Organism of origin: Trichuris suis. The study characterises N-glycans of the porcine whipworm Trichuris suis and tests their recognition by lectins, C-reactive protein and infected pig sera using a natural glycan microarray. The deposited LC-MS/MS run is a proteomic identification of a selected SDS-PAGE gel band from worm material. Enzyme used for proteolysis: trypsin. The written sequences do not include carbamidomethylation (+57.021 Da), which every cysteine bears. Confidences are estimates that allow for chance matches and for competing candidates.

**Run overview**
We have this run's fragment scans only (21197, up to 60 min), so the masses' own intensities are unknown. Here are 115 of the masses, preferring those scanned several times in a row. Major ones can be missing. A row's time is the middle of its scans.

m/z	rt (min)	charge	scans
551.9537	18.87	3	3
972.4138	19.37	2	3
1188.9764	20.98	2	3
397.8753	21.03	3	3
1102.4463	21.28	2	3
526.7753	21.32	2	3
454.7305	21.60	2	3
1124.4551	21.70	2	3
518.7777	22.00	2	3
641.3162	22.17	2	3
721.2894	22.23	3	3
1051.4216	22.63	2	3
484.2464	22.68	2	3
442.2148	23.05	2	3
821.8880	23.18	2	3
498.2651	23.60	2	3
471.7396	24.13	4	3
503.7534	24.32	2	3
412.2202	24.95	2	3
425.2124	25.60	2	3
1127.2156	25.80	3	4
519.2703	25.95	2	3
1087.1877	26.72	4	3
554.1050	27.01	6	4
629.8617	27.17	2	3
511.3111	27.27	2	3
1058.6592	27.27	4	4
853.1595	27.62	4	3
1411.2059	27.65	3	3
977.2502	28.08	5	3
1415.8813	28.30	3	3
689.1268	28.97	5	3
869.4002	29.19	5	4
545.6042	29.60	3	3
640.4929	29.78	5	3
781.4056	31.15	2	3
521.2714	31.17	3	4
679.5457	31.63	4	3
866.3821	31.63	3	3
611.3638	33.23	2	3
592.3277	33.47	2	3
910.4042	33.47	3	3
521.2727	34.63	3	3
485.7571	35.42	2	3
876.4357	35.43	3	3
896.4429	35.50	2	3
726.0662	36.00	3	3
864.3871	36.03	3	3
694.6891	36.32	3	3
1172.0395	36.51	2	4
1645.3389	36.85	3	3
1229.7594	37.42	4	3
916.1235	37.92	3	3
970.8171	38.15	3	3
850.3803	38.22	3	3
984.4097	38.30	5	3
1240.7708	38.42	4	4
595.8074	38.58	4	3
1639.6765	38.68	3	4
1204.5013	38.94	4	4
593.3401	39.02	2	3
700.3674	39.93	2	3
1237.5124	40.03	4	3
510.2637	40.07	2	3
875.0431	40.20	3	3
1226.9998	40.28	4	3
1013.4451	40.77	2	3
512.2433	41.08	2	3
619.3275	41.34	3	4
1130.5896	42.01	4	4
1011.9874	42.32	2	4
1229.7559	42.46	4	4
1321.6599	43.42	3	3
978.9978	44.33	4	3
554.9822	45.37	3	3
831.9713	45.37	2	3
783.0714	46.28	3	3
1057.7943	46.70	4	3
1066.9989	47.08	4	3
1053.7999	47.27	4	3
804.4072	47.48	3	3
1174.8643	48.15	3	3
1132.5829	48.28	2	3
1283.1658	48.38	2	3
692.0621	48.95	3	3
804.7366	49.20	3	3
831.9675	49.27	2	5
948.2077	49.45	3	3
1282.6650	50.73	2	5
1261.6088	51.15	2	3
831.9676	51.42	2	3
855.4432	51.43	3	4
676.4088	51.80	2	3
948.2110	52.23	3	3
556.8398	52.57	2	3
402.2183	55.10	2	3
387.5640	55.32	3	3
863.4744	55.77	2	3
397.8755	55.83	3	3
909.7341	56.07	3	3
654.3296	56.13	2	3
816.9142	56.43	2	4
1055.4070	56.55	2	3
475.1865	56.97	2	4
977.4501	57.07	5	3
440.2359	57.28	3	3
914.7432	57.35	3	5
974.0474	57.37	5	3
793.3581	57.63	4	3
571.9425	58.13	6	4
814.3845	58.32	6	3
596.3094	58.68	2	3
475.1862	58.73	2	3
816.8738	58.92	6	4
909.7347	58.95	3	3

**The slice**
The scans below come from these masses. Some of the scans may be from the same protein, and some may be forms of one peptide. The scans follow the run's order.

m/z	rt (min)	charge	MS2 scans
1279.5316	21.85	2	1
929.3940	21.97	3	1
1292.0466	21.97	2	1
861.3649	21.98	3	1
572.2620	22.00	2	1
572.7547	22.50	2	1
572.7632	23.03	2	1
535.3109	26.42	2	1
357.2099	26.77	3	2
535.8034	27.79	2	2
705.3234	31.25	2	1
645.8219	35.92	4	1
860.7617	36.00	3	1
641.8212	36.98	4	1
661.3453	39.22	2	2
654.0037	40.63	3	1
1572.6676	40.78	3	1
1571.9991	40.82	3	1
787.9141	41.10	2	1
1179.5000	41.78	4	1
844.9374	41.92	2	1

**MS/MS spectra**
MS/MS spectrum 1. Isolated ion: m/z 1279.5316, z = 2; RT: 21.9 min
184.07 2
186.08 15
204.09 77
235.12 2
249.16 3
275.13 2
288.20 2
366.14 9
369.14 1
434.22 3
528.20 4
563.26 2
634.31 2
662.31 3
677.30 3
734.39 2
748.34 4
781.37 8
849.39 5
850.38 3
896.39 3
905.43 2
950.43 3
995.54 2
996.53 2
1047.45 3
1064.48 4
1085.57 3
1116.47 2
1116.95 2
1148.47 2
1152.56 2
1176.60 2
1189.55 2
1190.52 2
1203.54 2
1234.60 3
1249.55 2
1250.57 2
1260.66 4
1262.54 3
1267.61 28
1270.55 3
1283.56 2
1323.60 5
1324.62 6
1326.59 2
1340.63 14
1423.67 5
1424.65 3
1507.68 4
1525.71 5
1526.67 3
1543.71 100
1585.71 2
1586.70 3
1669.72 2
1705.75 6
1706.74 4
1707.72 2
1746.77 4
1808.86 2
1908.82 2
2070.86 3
Leading candidate: not identified

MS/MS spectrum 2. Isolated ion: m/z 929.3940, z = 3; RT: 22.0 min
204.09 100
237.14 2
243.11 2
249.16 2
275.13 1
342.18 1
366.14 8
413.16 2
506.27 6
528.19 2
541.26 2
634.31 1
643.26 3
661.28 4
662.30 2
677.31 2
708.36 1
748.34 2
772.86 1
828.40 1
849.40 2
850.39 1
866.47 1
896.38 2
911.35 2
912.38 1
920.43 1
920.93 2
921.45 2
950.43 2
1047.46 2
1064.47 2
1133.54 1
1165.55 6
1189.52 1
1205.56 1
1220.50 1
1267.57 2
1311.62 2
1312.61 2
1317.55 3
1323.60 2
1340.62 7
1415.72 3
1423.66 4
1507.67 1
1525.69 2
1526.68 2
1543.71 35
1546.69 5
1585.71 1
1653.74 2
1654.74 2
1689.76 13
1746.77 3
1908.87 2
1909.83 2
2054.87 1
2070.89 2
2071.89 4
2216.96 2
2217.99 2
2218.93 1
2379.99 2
Leading candidate: no peptide assigned

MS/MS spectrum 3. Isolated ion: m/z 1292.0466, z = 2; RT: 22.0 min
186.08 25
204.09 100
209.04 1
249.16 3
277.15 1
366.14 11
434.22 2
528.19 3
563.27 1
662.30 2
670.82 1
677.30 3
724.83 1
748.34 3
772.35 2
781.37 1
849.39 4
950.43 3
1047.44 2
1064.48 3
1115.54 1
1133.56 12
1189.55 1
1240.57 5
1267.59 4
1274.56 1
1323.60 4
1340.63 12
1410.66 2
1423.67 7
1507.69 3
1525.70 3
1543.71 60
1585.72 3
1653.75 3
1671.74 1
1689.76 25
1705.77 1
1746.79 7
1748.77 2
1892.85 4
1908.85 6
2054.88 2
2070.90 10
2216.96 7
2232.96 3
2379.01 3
Leading candidate: no reliable match

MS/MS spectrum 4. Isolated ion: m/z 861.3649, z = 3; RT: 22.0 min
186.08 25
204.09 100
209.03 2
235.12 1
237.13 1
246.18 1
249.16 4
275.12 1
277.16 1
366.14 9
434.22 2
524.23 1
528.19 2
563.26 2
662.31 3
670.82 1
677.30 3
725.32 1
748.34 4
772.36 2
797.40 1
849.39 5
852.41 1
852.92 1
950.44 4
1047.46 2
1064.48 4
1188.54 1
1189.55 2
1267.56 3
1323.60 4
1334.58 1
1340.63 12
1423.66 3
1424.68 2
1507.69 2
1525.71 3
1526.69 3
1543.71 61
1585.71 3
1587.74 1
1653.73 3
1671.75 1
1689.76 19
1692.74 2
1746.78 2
Leading candidate: YINTTANECVR and an N-glycan of composition HexNAc3Hex3Fuc1 (+1241.454 Da), position not fixed by the fragments (90%)
Annotated peaks: HexNAc-H2O oxonium 186.08, HexNAc oxonium 204.09, a2 249.16, b2 277.16, HexHexNAc oxonium 366.14, y3 434.22, y9-NH3++ 524.23, Hex2HexNAc oxonium 528.19, y4 563.26, Y0++ 670.82, y5 677.30, y6 748.34, Y1++ 772.36, y7 849.39, y8 950.44, y9-NH3 1047.46, y9 1064.48, Y0 1340.63, Y1 1543.71, Y1+Fuc 1689.76, Y2 1746.78

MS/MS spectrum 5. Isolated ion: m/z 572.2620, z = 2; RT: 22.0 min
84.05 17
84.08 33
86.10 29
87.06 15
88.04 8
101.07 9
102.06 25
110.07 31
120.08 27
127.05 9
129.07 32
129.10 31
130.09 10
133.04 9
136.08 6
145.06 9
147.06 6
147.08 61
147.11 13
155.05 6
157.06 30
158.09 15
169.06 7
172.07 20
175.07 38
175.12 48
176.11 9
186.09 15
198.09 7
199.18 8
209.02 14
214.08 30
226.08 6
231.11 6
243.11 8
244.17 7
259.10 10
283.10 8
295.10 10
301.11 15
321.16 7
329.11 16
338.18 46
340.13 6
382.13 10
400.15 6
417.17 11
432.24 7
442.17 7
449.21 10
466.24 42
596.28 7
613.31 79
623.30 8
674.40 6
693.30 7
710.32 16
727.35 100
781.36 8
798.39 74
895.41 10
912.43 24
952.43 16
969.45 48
Leading candidate: SSGNANFQYR (99%)
Annotated peaks: imm(Q-NH3) 84.05, imm(N) 87.06, imm(Q) 101.07, imm(F) 120.08, internal-SG-H2O 127.05, imm(Y) 136.08, internal-SG 145.06, a2 147.08, b2-H2O 157.06, y1-NH3 158.09, internal-GN 172.07, b2 175.07, y1 175.12, internal-NA 186.09, b3-H2O 214.08, internal-GNA 243.11, internal-SGN 259.10, y2-NH3 321.16, b4-NH3 329.11, y2 338.18, b5-NH3 400.15, b5 417.17, y3-NH3 449.21, y3 466.24, y4-NH3 596.28, y4 613.31, y5-NH3 710.32, y5 727.35, y6-NH3 781.36, y6 798.39, y7-NH3 895.41, y7 912.43, y8-NH3 952.43, y8 969.45

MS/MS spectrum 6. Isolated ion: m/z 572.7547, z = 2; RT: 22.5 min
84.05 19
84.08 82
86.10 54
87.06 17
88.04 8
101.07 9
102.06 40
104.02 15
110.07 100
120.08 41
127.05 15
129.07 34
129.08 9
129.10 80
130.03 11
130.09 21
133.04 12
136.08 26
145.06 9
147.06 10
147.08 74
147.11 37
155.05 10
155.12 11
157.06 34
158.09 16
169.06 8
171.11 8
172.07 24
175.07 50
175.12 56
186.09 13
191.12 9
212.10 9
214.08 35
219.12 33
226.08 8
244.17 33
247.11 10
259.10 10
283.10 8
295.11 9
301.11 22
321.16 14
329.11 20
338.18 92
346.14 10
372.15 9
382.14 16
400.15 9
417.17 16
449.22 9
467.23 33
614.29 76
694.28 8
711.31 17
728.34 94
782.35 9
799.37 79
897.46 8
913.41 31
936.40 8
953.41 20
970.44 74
Relative to scan 5, this peptide measures about 0.99 Da heavier. Recurring here: scan 5's b2, b5, y1 and y2. Moved by the same mass: that scan's y3 to 467.23, y4 to 614.29, y5 to 728.34, y6 to 799.37, y7 to 913.41.
Leading candidate: SSGNANFQ(+0.98)YR (99%)
Annotated peaks: imm(N) 87.06, imm(F) 120.08, internal-SG-H2O 127.05, imm(Y) 136.08, internal-SG 145.06, a2 147.08, b2-H2O 157.06, y1-NH3 158.09, internal-GN 172.07, b2 175.07, y1 175.12, internal-NA 186.09, b3-H2O 214.08, internal-SGN 259.10, y2-NH3 321.16, b4-NH3 329.11, y2 338.18, b4 346.14, b5-NH3 400.15, b5 417.17, y3-H2O 449.22, y3 467.23, y4 614.29, y5-NH3 711.31, y5 728.34, y6-NH3 782.35, y6 799.37, y7 913.41, y8-NH3 953.41, y8 970.44

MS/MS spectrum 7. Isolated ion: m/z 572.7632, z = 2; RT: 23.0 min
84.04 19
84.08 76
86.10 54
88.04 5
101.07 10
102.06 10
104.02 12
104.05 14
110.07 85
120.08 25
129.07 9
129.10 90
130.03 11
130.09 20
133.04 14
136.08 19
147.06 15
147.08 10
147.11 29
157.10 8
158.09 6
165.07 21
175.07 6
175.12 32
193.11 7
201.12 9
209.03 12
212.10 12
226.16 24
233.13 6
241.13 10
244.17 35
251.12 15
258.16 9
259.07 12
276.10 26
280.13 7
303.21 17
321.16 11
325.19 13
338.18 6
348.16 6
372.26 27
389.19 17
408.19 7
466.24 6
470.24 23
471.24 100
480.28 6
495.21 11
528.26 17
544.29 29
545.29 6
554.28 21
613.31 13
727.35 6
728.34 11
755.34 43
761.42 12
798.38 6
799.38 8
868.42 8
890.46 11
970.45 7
Leading candidate: SSGNANFQYR picked at isotope +1 (80%) or SSGN(+0.98)ANFQYR (5%)
Deamidation and a 13C precursor both add about 1 Da.
Annotated peaks (first sequence): imm(Q-NH3) 84.04, imm(Q) 101.07, imm(F) 120.08, imm(Y) 136.08, a2 147.08, y1-NH3 158.09, b2 175.07, y1 175.12, y2-NH3 321.16, y2 338.18, y3 466.24, y4 613.31, y5 727.35

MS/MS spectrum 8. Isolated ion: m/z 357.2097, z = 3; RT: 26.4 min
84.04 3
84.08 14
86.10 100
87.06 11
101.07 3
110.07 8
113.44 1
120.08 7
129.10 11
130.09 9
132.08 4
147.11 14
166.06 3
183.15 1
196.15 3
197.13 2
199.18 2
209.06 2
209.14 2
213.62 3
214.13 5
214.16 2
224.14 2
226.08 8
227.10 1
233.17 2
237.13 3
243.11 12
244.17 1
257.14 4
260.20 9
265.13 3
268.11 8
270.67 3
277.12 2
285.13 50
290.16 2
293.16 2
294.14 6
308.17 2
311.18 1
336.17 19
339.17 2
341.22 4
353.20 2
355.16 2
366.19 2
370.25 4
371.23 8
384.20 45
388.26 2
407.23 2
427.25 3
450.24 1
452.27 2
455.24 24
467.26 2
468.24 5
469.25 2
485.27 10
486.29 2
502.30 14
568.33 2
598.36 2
Leading candidate: FHVAINQLK (99%)
Annotated peaks: imm(Q-NH3) 84.04, imm(K-NH3) 84.08, imm(L/I) 86.10, imm(N) 87.06, imm(Q) 101.07, imm(H) 110.07, imm(F) 120.08, y1-H2O 129.10, y1-NH3 130.09, y1 147.11, internal-HV-CO 209.14, internal-HV 237.13, internal-NQ 243.11, a2 257.14, y2 260.20, b2 285.13, internal-HVA 308.17, b3-H2O 366.19, y3-H2O 370.25, y3-NH3 371.23, b3 384.20, y3 388.26, b4 455.24, y4-NH3 485.27, y4 502.30, b5 568.33, y5-NH3 598.36

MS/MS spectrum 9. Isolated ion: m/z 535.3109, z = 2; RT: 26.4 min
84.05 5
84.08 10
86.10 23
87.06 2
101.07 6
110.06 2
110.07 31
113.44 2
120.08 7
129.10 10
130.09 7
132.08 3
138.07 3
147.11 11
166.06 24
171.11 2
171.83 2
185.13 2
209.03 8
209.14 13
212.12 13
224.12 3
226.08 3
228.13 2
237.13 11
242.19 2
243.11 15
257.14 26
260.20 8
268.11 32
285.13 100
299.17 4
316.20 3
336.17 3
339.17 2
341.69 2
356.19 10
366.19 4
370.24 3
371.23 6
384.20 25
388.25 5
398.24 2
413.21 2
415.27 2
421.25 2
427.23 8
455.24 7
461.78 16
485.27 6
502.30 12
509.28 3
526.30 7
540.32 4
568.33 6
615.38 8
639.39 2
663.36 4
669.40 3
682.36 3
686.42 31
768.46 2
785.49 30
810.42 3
Same neutral mass as scan 8, in a different charge state and at about the same time. Recurring here: that scan's b2, b3, b4, b5, y1, y2, y3 and y4.
Leading candidate: FHVAINQLK (99%)
Annotated peaks: imm(Q-NH3) 84.05, imm(K-NH3) 84.08, imm(L/I) 86.10, imm(N) 87.06, imm(Q) 101.07, imm(H) 110.07, imm(F) 120.08, y1-H2O 129.10, y1-NH3 130.09, y1 147.11, internal-VA 171.11, internal-AI 185.13, internal-HV-CO 209.14, internal-IN 228.13, internal-HV 237.13, y2-H2O 242.19, internal-NQ 243.11, a2 257.14, y2 260.20, b2 285.13, internal-AIN 299.17, b6++ 341.69, internal-INQ 356.19, b3-H2O 366.19, y3-H2O 370.24, y3-NH3 371.23, b3 384.20, y3 388.25, internal-VAIN 398.24, internal-HVAI 421.25, internal-AINQ 427.23, b4 455.24, y8++ 461.78, y4-NH3 485.27, y4 502.30, precursor-H2O++ 526.30, b5 568.33, y5 615.38, y6-NH3 669.40, b6 682.36, y6 686.42, y7-NH3 768.46, y7 785.49, b7 810.42

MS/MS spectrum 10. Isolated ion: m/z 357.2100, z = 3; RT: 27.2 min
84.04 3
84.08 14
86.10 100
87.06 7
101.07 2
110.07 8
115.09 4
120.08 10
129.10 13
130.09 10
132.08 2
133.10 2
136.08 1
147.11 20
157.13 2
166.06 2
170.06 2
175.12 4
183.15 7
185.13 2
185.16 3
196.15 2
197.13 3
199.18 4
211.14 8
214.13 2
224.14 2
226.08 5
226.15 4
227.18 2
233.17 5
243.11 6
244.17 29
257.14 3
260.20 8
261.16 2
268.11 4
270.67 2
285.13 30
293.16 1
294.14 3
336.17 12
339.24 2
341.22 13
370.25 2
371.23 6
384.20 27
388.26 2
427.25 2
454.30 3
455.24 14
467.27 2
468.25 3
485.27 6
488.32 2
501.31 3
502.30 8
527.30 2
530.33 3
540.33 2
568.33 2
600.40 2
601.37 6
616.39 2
The same precursor as scan 8. Shared peaks include scan 8's b2, b3, b4, y1, y2 and y4.
Leading candidate: FHVAINQLK (99%)
Annotated peaks: imm(Q-NH3) 84.04, imm(K-NH3) 84.08, imm(L/I) 86.10, imm(N) 87.06, imm(Q) 101.07, imm(H) 110.07, imm(F) 120.08, y1-H2O 129.10, y1-NH3 130.09, y1 147.11, internal-AI-CO 157.13, internal-AI 185.13, internal-NQ 243.11, a2 257.14, y2 260.20, b2 285.13, y3-H2O 370.25, y3-NH3 371.23, b3 384.20, a4 427.25, b4 455.24, y4-NH3 485.27, y4 502.30

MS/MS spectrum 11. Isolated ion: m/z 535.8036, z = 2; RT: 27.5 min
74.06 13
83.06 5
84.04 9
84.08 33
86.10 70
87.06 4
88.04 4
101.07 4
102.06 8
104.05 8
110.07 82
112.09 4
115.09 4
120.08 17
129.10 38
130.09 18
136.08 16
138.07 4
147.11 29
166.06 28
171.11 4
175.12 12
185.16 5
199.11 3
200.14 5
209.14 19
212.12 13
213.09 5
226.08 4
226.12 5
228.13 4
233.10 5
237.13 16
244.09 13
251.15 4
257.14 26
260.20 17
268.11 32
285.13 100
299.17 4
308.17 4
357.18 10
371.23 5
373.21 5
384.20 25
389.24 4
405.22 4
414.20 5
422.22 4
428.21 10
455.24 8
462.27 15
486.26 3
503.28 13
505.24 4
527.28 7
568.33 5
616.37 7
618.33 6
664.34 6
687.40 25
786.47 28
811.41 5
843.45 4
Against scan 10, this peptide measures about 0.98 Da heavier. The peaks in common include scan 10's b2, b3, b4, y1 and y2. Shifted by that mass: that scan's y4 to 503.28.
Leading candidate: FHVAINQ(+0.98)LK (95%)
Annotated peaks: imm(K-NH3) 84.08, imm(L/I) 86.10, imm(N) 87.06, imm(H) 110.07, imm(F) 120.08, y1-H2O 129.10, y1-NH3 130.09, y1 147.11, internal-VA 171.11, internal-IN-CO 200.14, internal-HV-CO 209.14, internal-IN 228.13, internal-HV 237.13, internal-NQ(+0.98) 244.09, a2 257.14, y2 260.20, b2 285.13, internal-AIN 299.17, internal-HVA 308.17, internal-INQ(+0.98) 357.18, y3-H2O 371.23, b3 384.20, y3 389.24, internal-AINQ(+0.98) 428.21, b4 455.24, y8++ 462.27, y4-NH3 486.26, y4 503.28, b5 568.33, y5 616.37, y6 687.40, y7 786.47, b7 811.41

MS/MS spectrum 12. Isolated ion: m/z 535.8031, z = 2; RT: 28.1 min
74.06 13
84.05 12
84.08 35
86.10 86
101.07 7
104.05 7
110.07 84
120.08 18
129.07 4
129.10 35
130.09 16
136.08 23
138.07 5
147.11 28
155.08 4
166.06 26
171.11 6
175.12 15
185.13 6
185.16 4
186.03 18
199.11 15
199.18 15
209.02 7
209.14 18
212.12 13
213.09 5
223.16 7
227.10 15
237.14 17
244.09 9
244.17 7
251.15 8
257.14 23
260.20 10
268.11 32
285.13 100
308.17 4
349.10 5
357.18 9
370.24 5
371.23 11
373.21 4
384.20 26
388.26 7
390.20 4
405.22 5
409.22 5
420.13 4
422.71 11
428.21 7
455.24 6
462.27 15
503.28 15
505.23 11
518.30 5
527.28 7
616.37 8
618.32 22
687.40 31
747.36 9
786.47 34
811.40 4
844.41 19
The same precursor as scan 11. A modification may sit on another residue here, which would move the fragments between the two sites. Shared peaks include scan 11's b7, y1, y2, y4, y5, y6, y7 and y8++.
Leading candidate: FHVAIN(+0.98)QLK (98%)
Annotated peaks: imm(Q-NH3) 84.05, imm(K-NH3) 84.08, imm(L/I) 86.10, imm(Q) 101.07, imm(H) 110.07, imm(F) 120.08, y1-H2O 129.10, y1-NH3 130.09, y1 147.11, internal-VA 171.11, internal-AI 185.13, internal-HV-CO 209.14, internal-HV 237.14, internal-N(+0.98)Q 244.09, a2 257.14, y2 260.20, b2 285.13, internal-HVA 308.17, internal-IN(+0.98)Q 357.18, y3-H2O 370.24, y3-NH3 371.23, b3 384.20, y3 388.26, b4 455.24, y8++ 462.27, y4 503.28, y5 616.37, y6 687.40, y7 786.47, b7 811.40

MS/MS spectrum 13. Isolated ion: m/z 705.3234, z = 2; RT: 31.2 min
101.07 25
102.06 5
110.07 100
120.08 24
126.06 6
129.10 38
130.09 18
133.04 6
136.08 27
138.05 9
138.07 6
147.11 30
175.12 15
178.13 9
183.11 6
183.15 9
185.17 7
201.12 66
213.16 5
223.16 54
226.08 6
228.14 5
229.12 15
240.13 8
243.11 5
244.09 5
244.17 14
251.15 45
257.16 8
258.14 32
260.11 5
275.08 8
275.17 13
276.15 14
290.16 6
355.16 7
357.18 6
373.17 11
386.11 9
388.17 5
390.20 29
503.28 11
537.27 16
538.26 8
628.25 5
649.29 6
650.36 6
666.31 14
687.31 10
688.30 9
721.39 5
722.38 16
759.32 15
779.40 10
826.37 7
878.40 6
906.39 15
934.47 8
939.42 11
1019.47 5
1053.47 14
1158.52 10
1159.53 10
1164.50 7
Leading candidate: DLQNCLQ(+0.98)FDQK (98%)
Annotated peaks: imm(Q) 101.07, imm(F) 120.08, y1-H2O 129.10, y1-NH3 130.09, imm(C(cam)) 133.04, y1 147.11, a2 201.12, b2 229.12, y2-H2O 257.16, y2-NH3 258.14, y2 275.17, b3 357.18, internal-NCL 388.17, y3 390.20, y4 537.27, y5-NH3 649.29, y5 666.31, y7 939.42, y8 1053.47, y9-NH3 1164.50

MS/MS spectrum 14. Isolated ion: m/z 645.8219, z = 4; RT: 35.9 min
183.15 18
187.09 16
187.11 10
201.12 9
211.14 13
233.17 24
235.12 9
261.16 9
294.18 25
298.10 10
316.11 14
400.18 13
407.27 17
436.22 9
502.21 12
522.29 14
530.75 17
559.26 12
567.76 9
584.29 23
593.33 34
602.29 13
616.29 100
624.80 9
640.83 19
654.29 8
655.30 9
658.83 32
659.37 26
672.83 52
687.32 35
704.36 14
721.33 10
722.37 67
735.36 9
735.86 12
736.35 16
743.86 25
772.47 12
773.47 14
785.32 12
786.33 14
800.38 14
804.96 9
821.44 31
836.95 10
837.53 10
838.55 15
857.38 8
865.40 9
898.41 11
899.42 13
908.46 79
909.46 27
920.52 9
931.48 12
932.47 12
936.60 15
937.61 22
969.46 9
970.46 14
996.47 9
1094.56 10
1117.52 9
Leading candidate: AAPPHM(+15.99)DRNPVGNLWSVEADLFK (75%)
Annotated peaks: y2 294.18, internal-EAD-H2O 298.10, internal-EAD 316.11, y3 407.27, y4 522.29, y5 593.33, b13++ 687.32, y6-H2O 704.36, y6 722.37, b14-NH3++ 735.36, b14-NH3++ M+1 735.86, b14-NH3++ M+2 736.35, b14++ 743.86, y7 821.44, y8 908.46, y9 1094.56

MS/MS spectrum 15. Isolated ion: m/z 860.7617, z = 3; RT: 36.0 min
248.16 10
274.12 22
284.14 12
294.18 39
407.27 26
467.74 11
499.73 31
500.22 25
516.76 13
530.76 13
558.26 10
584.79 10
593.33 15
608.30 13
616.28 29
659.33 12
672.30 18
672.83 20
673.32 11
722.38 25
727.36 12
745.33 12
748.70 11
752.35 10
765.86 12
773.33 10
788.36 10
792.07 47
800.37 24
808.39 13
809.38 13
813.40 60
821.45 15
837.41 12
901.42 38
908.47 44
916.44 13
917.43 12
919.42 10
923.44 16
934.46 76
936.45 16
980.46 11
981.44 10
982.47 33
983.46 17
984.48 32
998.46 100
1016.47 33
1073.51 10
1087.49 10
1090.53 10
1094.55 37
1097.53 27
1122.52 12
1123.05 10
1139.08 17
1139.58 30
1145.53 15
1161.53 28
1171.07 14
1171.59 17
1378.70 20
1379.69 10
Leading candidate: AAPPHM(+15.99)DRNPVGNLWSVEADLFK (80%)
Annotated peaks: y2 294.18, y3 407.27, y5 593.33, y6 722.38, y21+++ 813.40, y7 821.45, y8 908.47, y9 1094.55, y20-CH4SO++ 1139.08, y20-CH4SO++ M+1 1139.58, y20++ 1171.07, y12 1378.70

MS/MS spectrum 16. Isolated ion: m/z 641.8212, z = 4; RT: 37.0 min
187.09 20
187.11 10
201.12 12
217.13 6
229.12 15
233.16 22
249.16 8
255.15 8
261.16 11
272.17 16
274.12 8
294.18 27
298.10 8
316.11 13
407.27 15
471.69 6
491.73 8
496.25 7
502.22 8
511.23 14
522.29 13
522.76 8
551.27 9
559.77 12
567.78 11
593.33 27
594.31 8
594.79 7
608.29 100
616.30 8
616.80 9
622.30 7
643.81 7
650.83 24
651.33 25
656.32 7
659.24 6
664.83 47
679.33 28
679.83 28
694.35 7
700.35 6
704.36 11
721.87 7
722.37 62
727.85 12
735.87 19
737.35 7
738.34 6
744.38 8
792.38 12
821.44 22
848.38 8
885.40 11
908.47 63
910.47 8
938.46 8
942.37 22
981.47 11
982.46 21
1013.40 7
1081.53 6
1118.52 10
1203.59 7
Leading candidate: AAPPHMDRNPVGNLWSVEADLFK (90%)
Annotated peaks: y2 294.18, internal-EAD-H2O 298.10, internal-EAD 316.11, y3 407.27, y4 522.29, y5 593.33, b12++ 622.30, b13++ 679.33, b13++ M+1 679.83, y6-H2O 704.36, y6 722.37, b14++ 735.87, y7 821.44, y8 908.47

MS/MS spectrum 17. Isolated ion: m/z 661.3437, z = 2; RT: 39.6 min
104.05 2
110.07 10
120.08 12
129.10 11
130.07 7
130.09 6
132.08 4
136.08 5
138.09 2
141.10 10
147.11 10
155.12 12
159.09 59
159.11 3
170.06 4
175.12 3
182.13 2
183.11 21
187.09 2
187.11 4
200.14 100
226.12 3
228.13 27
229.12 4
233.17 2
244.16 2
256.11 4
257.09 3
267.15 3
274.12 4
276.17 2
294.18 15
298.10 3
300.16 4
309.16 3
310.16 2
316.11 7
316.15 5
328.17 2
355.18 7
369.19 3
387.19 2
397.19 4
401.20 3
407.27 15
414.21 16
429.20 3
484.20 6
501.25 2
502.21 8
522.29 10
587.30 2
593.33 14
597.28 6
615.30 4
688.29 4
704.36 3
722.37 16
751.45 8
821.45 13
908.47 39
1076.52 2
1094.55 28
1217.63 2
Against scan 16, the neutral mass is about 1242.58 Da lighter. Recurring here: scan 16's y2, y3, y4, y5, y6, y7 and y8.
Leading candidate: NLWSVEADLFK (99%)
Annotated peaks: imm(F) 120.08, y1-H2O 129.10, y1-NH3 130.09, y1 147.11, imm(W) 159.09, internal-SV-CO 159.11, internal-SV 187.11, a2 200.14, b2 228.13, internal-VE 229.12, internal-WS-H2O 256.11, internal-WS 274.12, y2-H2O 276.17, y2 294.18, internal-EAD-H2O 298.10, internal-EAD 316.11, internal-SVE 316.15, b3-NH3 397.19, y3 407.27, b3 414.21, internal-EADL 429.20, b4 501.25, y4 522.29, y5 593.33, y6-H2O 704.36, y6 722.37, y7 821.45, y8 908.47, y9 1094.55

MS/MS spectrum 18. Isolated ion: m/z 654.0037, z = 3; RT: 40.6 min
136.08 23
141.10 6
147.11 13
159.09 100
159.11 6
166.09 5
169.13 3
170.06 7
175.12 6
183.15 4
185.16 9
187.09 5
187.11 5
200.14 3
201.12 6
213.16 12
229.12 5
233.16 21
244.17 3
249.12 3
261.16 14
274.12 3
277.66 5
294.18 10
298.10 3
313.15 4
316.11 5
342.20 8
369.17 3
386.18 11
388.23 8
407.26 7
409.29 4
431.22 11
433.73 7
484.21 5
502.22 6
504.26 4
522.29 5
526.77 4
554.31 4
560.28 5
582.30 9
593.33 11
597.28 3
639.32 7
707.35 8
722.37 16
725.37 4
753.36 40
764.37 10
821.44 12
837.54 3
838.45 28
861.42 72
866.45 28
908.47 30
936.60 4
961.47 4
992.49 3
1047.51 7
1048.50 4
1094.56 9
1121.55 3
Against scan 16, this peptide measures about 604.27 Da lighter. The peaks in common include scan 16's y2, y3, y4, y5, y6, y7 and y8. Moved by the same mass, divided by the ion's charge: scan 16's b14++ to 433.73 (b8++ here).
Leading candidate: DRNPVGNLWSVEADLFK (99%)
Annotated peaks: y1 147.11, imm(W) 159.09, internal-SV-CO 159.11, internal-SV 187.11, internal-VE-CO 201.12, internal-VE 229.12, internal-LF-CO 233.16, internal-LF 261.16, internal-WS 274.12, y2 294.18, internal-EAD-H2O 298.10, internal-EAD 316.11, b3 386.18, y3 407.26, b8++ 433.73, y4 522.29, b9++ 526.77, a5 554.31, b5 582.30, y5 593.33, b6 639.32, y6 722.37, a7 725.37, b7 753.36, y7 821.44, a8 838.45, b8 866.45, y8 908.47, y9 1094.56, b10-H2O 1121.55

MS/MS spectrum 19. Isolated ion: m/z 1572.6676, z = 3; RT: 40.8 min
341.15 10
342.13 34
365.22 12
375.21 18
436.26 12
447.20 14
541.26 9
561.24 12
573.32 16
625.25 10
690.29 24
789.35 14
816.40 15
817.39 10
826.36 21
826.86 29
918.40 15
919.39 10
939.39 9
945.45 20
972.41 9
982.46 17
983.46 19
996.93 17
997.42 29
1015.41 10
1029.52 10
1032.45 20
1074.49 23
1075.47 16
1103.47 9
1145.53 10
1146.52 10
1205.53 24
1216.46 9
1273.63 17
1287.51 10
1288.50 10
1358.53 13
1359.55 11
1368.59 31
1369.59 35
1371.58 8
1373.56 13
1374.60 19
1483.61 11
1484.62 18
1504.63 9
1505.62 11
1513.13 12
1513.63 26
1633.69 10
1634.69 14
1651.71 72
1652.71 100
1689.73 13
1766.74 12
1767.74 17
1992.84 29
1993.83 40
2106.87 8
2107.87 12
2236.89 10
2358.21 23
Leading candidate: LSETQCGYYCISNLPWYNEVEN(+0.98)PEDPADYMEENEHAAFK picked at isotope +2 (65%) or LSETQCGYYCISNLPWYN(+0.98)EVENPEDPADYMEENEHAAFK picked at isotope +2 (20%)
Annotated peaks (first sequence): internal-EN(+0.98)P 342.13, y3 365.22, y4 436.26, internal-PWY 447.20, b5-H2O 541.26, y5 573.32, internal-PEDPAD 625.25, internal-PWYNE 690.29, y7 816.40, y14++ 826.36, y14++ M+1 826.86, b8 939.39, y8 945.45, y17++ 996.93, y9 1074.49, y10 1205.53, b11-NH3 1358.53, y11 1368.59, y11 M+1 1369.59, y23++ 1371.58, y12 1483.61, y12 M+1 1484.62, y25-NH3++ 1504.63, y25++ 1513.13, y25++ M+1 1513.63, y14-H2O 1633.69, y14-NH3 1634.69, y14 1651.71, y14 M+1 1652.71, b14 1689.73, y15 1766.74, y15 M+1 1767.74, y17 1992.84, y17 M+1 1993.83, y18 2107.87, y19 2236.89

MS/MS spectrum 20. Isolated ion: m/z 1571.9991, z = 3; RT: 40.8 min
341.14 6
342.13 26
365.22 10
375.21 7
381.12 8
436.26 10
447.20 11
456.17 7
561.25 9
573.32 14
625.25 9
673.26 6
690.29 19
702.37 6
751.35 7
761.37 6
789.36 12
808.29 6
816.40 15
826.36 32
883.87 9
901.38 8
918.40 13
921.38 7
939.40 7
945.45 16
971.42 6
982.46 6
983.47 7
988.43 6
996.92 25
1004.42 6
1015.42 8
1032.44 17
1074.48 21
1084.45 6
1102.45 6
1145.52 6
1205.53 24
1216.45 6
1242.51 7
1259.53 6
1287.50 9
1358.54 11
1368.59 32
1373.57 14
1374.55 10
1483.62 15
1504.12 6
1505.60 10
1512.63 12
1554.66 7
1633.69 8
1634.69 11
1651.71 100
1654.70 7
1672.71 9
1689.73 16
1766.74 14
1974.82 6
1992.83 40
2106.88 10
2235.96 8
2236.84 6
Leading candidate: LSETQCGYYCISNLPWYNEVENPEDPADYMEENEHAAFK picked at isotope +1 (95%)
Annotated peaks: internal-ENP 341.14, internal-PED 342.13, y3 365.22, internal-CGY 381.12, y4 436.26, internal-PWY 447.20, internal-PWYN 561.25, y5 573.32, internal-PEDPAD 625.25, internal-PWYNE 690.29, internal-PWYNEV 789.36, y7 816.40, y14++ 826.36, y15++ 883.87, b8-H2O 921.38, b8 939.40, y8 945.45, y17++ 996.92, y9 1074.48, b9-H2O 1084.45, b9 1102.45, y10 1205.53, b11-NH3 1358.54, y11 1368.59, y12 1483.62, y25-NH3++ 1504.12, y25++ 1512.63, y13 1554.66, y14-H2O 1633.69, y14-NH3 1634.69, y14 1651.71, b14-NH3 1672.71, b14 1689.73, y15 1766.74, y17-H2O 1974.82, y17 1992.83, y18 2106.88

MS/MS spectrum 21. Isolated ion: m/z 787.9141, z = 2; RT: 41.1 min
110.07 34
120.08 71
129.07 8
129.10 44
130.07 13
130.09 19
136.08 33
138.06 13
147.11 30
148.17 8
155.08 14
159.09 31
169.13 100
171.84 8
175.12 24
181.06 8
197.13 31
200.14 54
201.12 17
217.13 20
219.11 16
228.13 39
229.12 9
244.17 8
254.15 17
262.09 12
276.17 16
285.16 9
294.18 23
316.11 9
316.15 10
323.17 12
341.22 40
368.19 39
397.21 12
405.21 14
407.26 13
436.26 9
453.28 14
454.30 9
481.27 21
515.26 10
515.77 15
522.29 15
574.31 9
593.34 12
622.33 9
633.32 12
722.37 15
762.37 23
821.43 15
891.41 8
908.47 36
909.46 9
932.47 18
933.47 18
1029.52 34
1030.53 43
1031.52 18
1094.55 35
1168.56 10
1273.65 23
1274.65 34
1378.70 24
Relative to scan 17, this peptide measures about 253.14 Da heavier. Shared peaks include scan 17's y2, y3, y4, y5, y6, y7, y8 and y9. Shifted by that mass: scan 17's b2 to 481.27 (b5 here).
Leading candidate: PVGNLWSVEADLFK (99%)
Annotated peaks: imm(F) 120.08, y1-H2O 129.10, y1-NH3 130.09, y1 147.11, imm(W) 159.09, a2 169.13, b2 197.13, internal-NL-CO 200.14, internal-VE-CO 201.12, internal-NL 228.13, internal-VE 229.12, b3 254.15, internal-GNL 285.16, y2 294.18, internal-EAD 316.11, internal-SVE 316.15, b4 368.19, y3 407.26, a5 453.28, b5 481.27, y4 522.29, y5 593.34, y6 722.37, y7 821.43, y8 908.47, y9 1094.55, b11 1168.56, y12 1378.70

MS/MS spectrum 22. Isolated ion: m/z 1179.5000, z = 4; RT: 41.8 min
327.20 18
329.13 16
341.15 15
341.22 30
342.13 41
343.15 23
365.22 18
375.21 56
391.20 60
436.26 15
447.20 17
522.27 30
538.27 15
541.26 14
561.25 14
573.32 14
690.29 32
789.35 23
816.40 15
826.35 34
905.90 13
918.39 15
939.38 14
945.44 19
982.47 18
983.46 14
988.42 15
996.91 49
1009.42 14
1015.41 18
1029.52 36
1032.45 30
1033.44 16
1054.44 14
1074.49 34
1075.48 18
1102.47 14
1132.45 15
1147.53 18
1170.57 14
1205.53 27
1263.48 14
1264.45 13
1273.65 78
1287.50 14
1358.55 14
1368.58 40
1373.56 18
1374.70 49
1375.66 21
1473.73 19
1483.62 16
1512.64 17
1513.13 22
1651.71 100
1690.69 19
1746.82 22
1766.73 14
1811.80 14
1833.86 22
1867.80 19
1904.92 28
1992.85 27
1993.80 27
Leading candidate: LSETQCGYYCISNLPWYNEVEN(+0.98)PEDPADYMEENEHAAFK picked at isotope +1 (40%) or LSETQCGYYCISNLPWYNEVENPEDPADYMEENEHAAFK picked at isotope +2 (20%) or LSETQCGYYCISNLPWYN(+0.98)EVENPEDPADYMEENEHAAFK picked at isotope +1 (15%) or LSETQCGYYCISN(+0.98)LPWYNEVENPEDPADYMEENEHAAFK picked at isotope +1 (10%)
Deamidation and a 13C precursor both add about 1 Da.
Annotated peaks (first sequence): internal-EN(+0.98)P 342.13, y3 365.22, y4 436.26, b5-H2O 541.26, internal-PWYN 561.25, y5 573.32, internal-PWYNE 690.29, y7 816.40, y14++ 826.35, b8 939.38, y8 945.44, y17-NH3++ 988.42, y17++ 996.91, y18++ 1054.44, y9 1074.49, b9 1102.47, y10 1205.53, b11-NH3 1358.55, y11 1368.58, y12 1483.62, y25++ 1513.13, y14 1651.71, y15 1766.73, y17 1992.85

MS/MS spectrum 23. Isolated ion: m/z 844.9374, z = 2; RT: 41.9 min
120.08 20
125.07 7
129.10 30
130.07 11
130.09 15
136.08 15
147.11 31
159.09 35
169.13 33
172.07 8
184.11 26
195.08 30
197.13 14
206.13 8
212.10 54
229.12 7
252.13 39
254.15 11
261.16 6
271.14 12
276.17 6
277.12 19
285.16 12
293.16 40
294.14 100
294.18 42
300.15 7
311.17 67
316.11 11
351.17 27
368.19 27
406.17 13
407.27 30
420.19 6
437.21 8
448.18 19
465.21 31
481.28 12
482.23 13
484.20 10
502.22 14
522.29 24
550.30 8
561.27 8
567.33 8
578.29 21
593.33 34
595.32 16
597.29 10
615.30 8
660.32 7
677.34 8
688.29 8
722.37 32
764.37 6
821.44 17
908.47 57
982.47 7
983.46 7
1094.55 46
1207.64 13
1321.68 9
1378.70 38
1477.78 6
Relative to scan 21, this peptide measures about 114.05 Da heavier. Shared peaks include scan 21's y3, y4, y5, y6, y7, y8, y9 and y12. Moved by the same mass: that scan's b2 to 311.17 (b3 here), b3 to 368.19 (b4 here), b4 to 482.23 (b5 here), b5 to 595.32 (b6 here).
Leading candidate: NPVGNLWSVEADLFK (99%)
Annotated peaks: imm(F) 120.08, y1-H2O 129.10, y1-NH3 130.09, y1 147.11, imm(W) 159.09, internal-PV-CO 169.13, internal-GN 172.07, a2 184.11, b2-NH3 195.08, internal-PV 197.13, b2 212.10, internal-VE 229.12, internal-PVG 254.15, internal-LF 261.16, internal-VGN 271.14, y2-H2O 276.17, internal-GNL 285.16, b3-H2O 293.16, b3-NH3 294.14, y2 294.18, internal-VEA 300.15, b3 311.17, internal-EAD 316.11, b4-NH3 351.17, b4 368.19, y3 407.27, b5-NH3 465.21, internal-PVGNL 481.28, b5 482.23, y4 522.29, a6 567.33, b6-NH3 578.29, y5 593.33, b6 595.32, y6 722.37, b7-NH3 764.37, y7 821.44, y8 908.47, y9 1094.55, y10 1207.64, y11 1321.68, y12 1378.70, y13 1477.78

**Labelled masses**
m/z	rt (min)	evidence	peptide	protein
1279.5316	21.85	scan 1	unknown	-
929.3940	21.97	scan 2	unknown	-
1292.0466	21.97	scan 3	unknown	-
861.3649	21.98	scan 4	YINTTANECVR with an N-glycan of composition HexNAc3Hex3Fuc1 (+1241.454 Da) (unlocalised)	Tyrosinase copper-binding domain-containing protein (A0A085N949)
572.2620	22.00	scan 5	SSGNANFQYR	Tyrosinase copper-binding domain-containing protein (A0A085N949)
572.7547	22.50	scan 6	SSGNANFQ(+0.98)YR	Tyrosinase copper-binding domain-containing protein (A0A085N949)
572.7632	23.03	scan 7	SSGNANFQYR picked at isotope +1 (uncertain)	Tyrosinase copper-binding domain-containing protein (A0A085N949)
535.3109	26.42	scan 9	FHVAINQLK	Tyrosinase copper-binding domain-containing protein (A0A085N949)
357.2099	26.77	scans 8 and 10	FHVAINQLK	Tyrosinase copper-binding domain-containing protein (A0A085N949)
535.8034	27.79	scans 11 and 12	FHVAIN(+0.98)QLK	Tyrosinase copper-binding domain-containing protein (A0A085N949)
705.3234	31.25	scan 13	DLQNCLQ(+0.98)FDQK	Tyrosinase copper-binding domain-containing protein (A0A085N949)
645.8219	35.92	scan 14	AAPPHM(+15.99)DRNPVGNLWSVEADLFK (uncertain)	Tyrosinase copper-binding domain-containing protein (A0A085N949), if the peptide is right
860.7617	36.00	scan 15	AAPPHM(+15.99)DRNPVGNLWSVEADLFK (uncertain)	Tyrosinase copper-binding domain-containing protein (A0A085N949), if the peptide is right
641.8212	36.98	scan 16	AAPPHMDRNPVGNLWSVEADLFK	Tyrosinase copper-binding domain-containing protein (A0A085N949)
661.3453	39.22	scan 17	NLWSVEADLFK	Tyrosinase copper-binding domain-containing protein (A0A085N949)
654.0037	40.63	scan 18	DRNPVGNLWSVEADLFK	Tyrosinase copper-binding domain-containing protein (A0A085N949)
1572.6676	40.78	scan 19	LSETQCGYYCISNLPWYNEVEN(+0.98)PEDPADYMEENEHAAFK picked at isotope +2 (uncertain)	Tyrosinase copper-binding domain-containing protein (A0A085N949)
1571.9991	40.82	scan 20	LSETQCGYYCISNLPWYNEVENPEDPADYMEENEHAAFK picked at isotope +1	Tyrosinase copper-binding domain-containing protein (A0A085N949)
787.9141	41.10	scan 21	PVGNLWSVEADLFK	Tyrosinase copper-binding domain-containing protein (A0A085N949)
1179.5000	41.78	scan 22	LSETQCGYYCISNLPWYNEVEN(+0.98)PEDPADYMEENEHAAFK picked at isotope +1 (uncertain)	Tyrosinase copper-binding domain-containing protein (A0A085N949)
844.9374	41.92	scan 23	NPVGNLWSVEADLFK	Tyrosinase copper-binding domain-containing protein (A0A085N949)

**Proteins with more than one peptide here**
- Scans 4, 5, 6, 7, 8, 9, 10, 11, 12, 13, 16, 17, 18, 19, 20, 21, 22 and 23: 10 peptides of Tyrosinase copper-binding domain-containing protein (M513_03173, A0A085N949). These scans cover residues 20-53, 57-105, 112-122 and 152-160 of its 467 residues. Scans 14 and 15 may belong here too.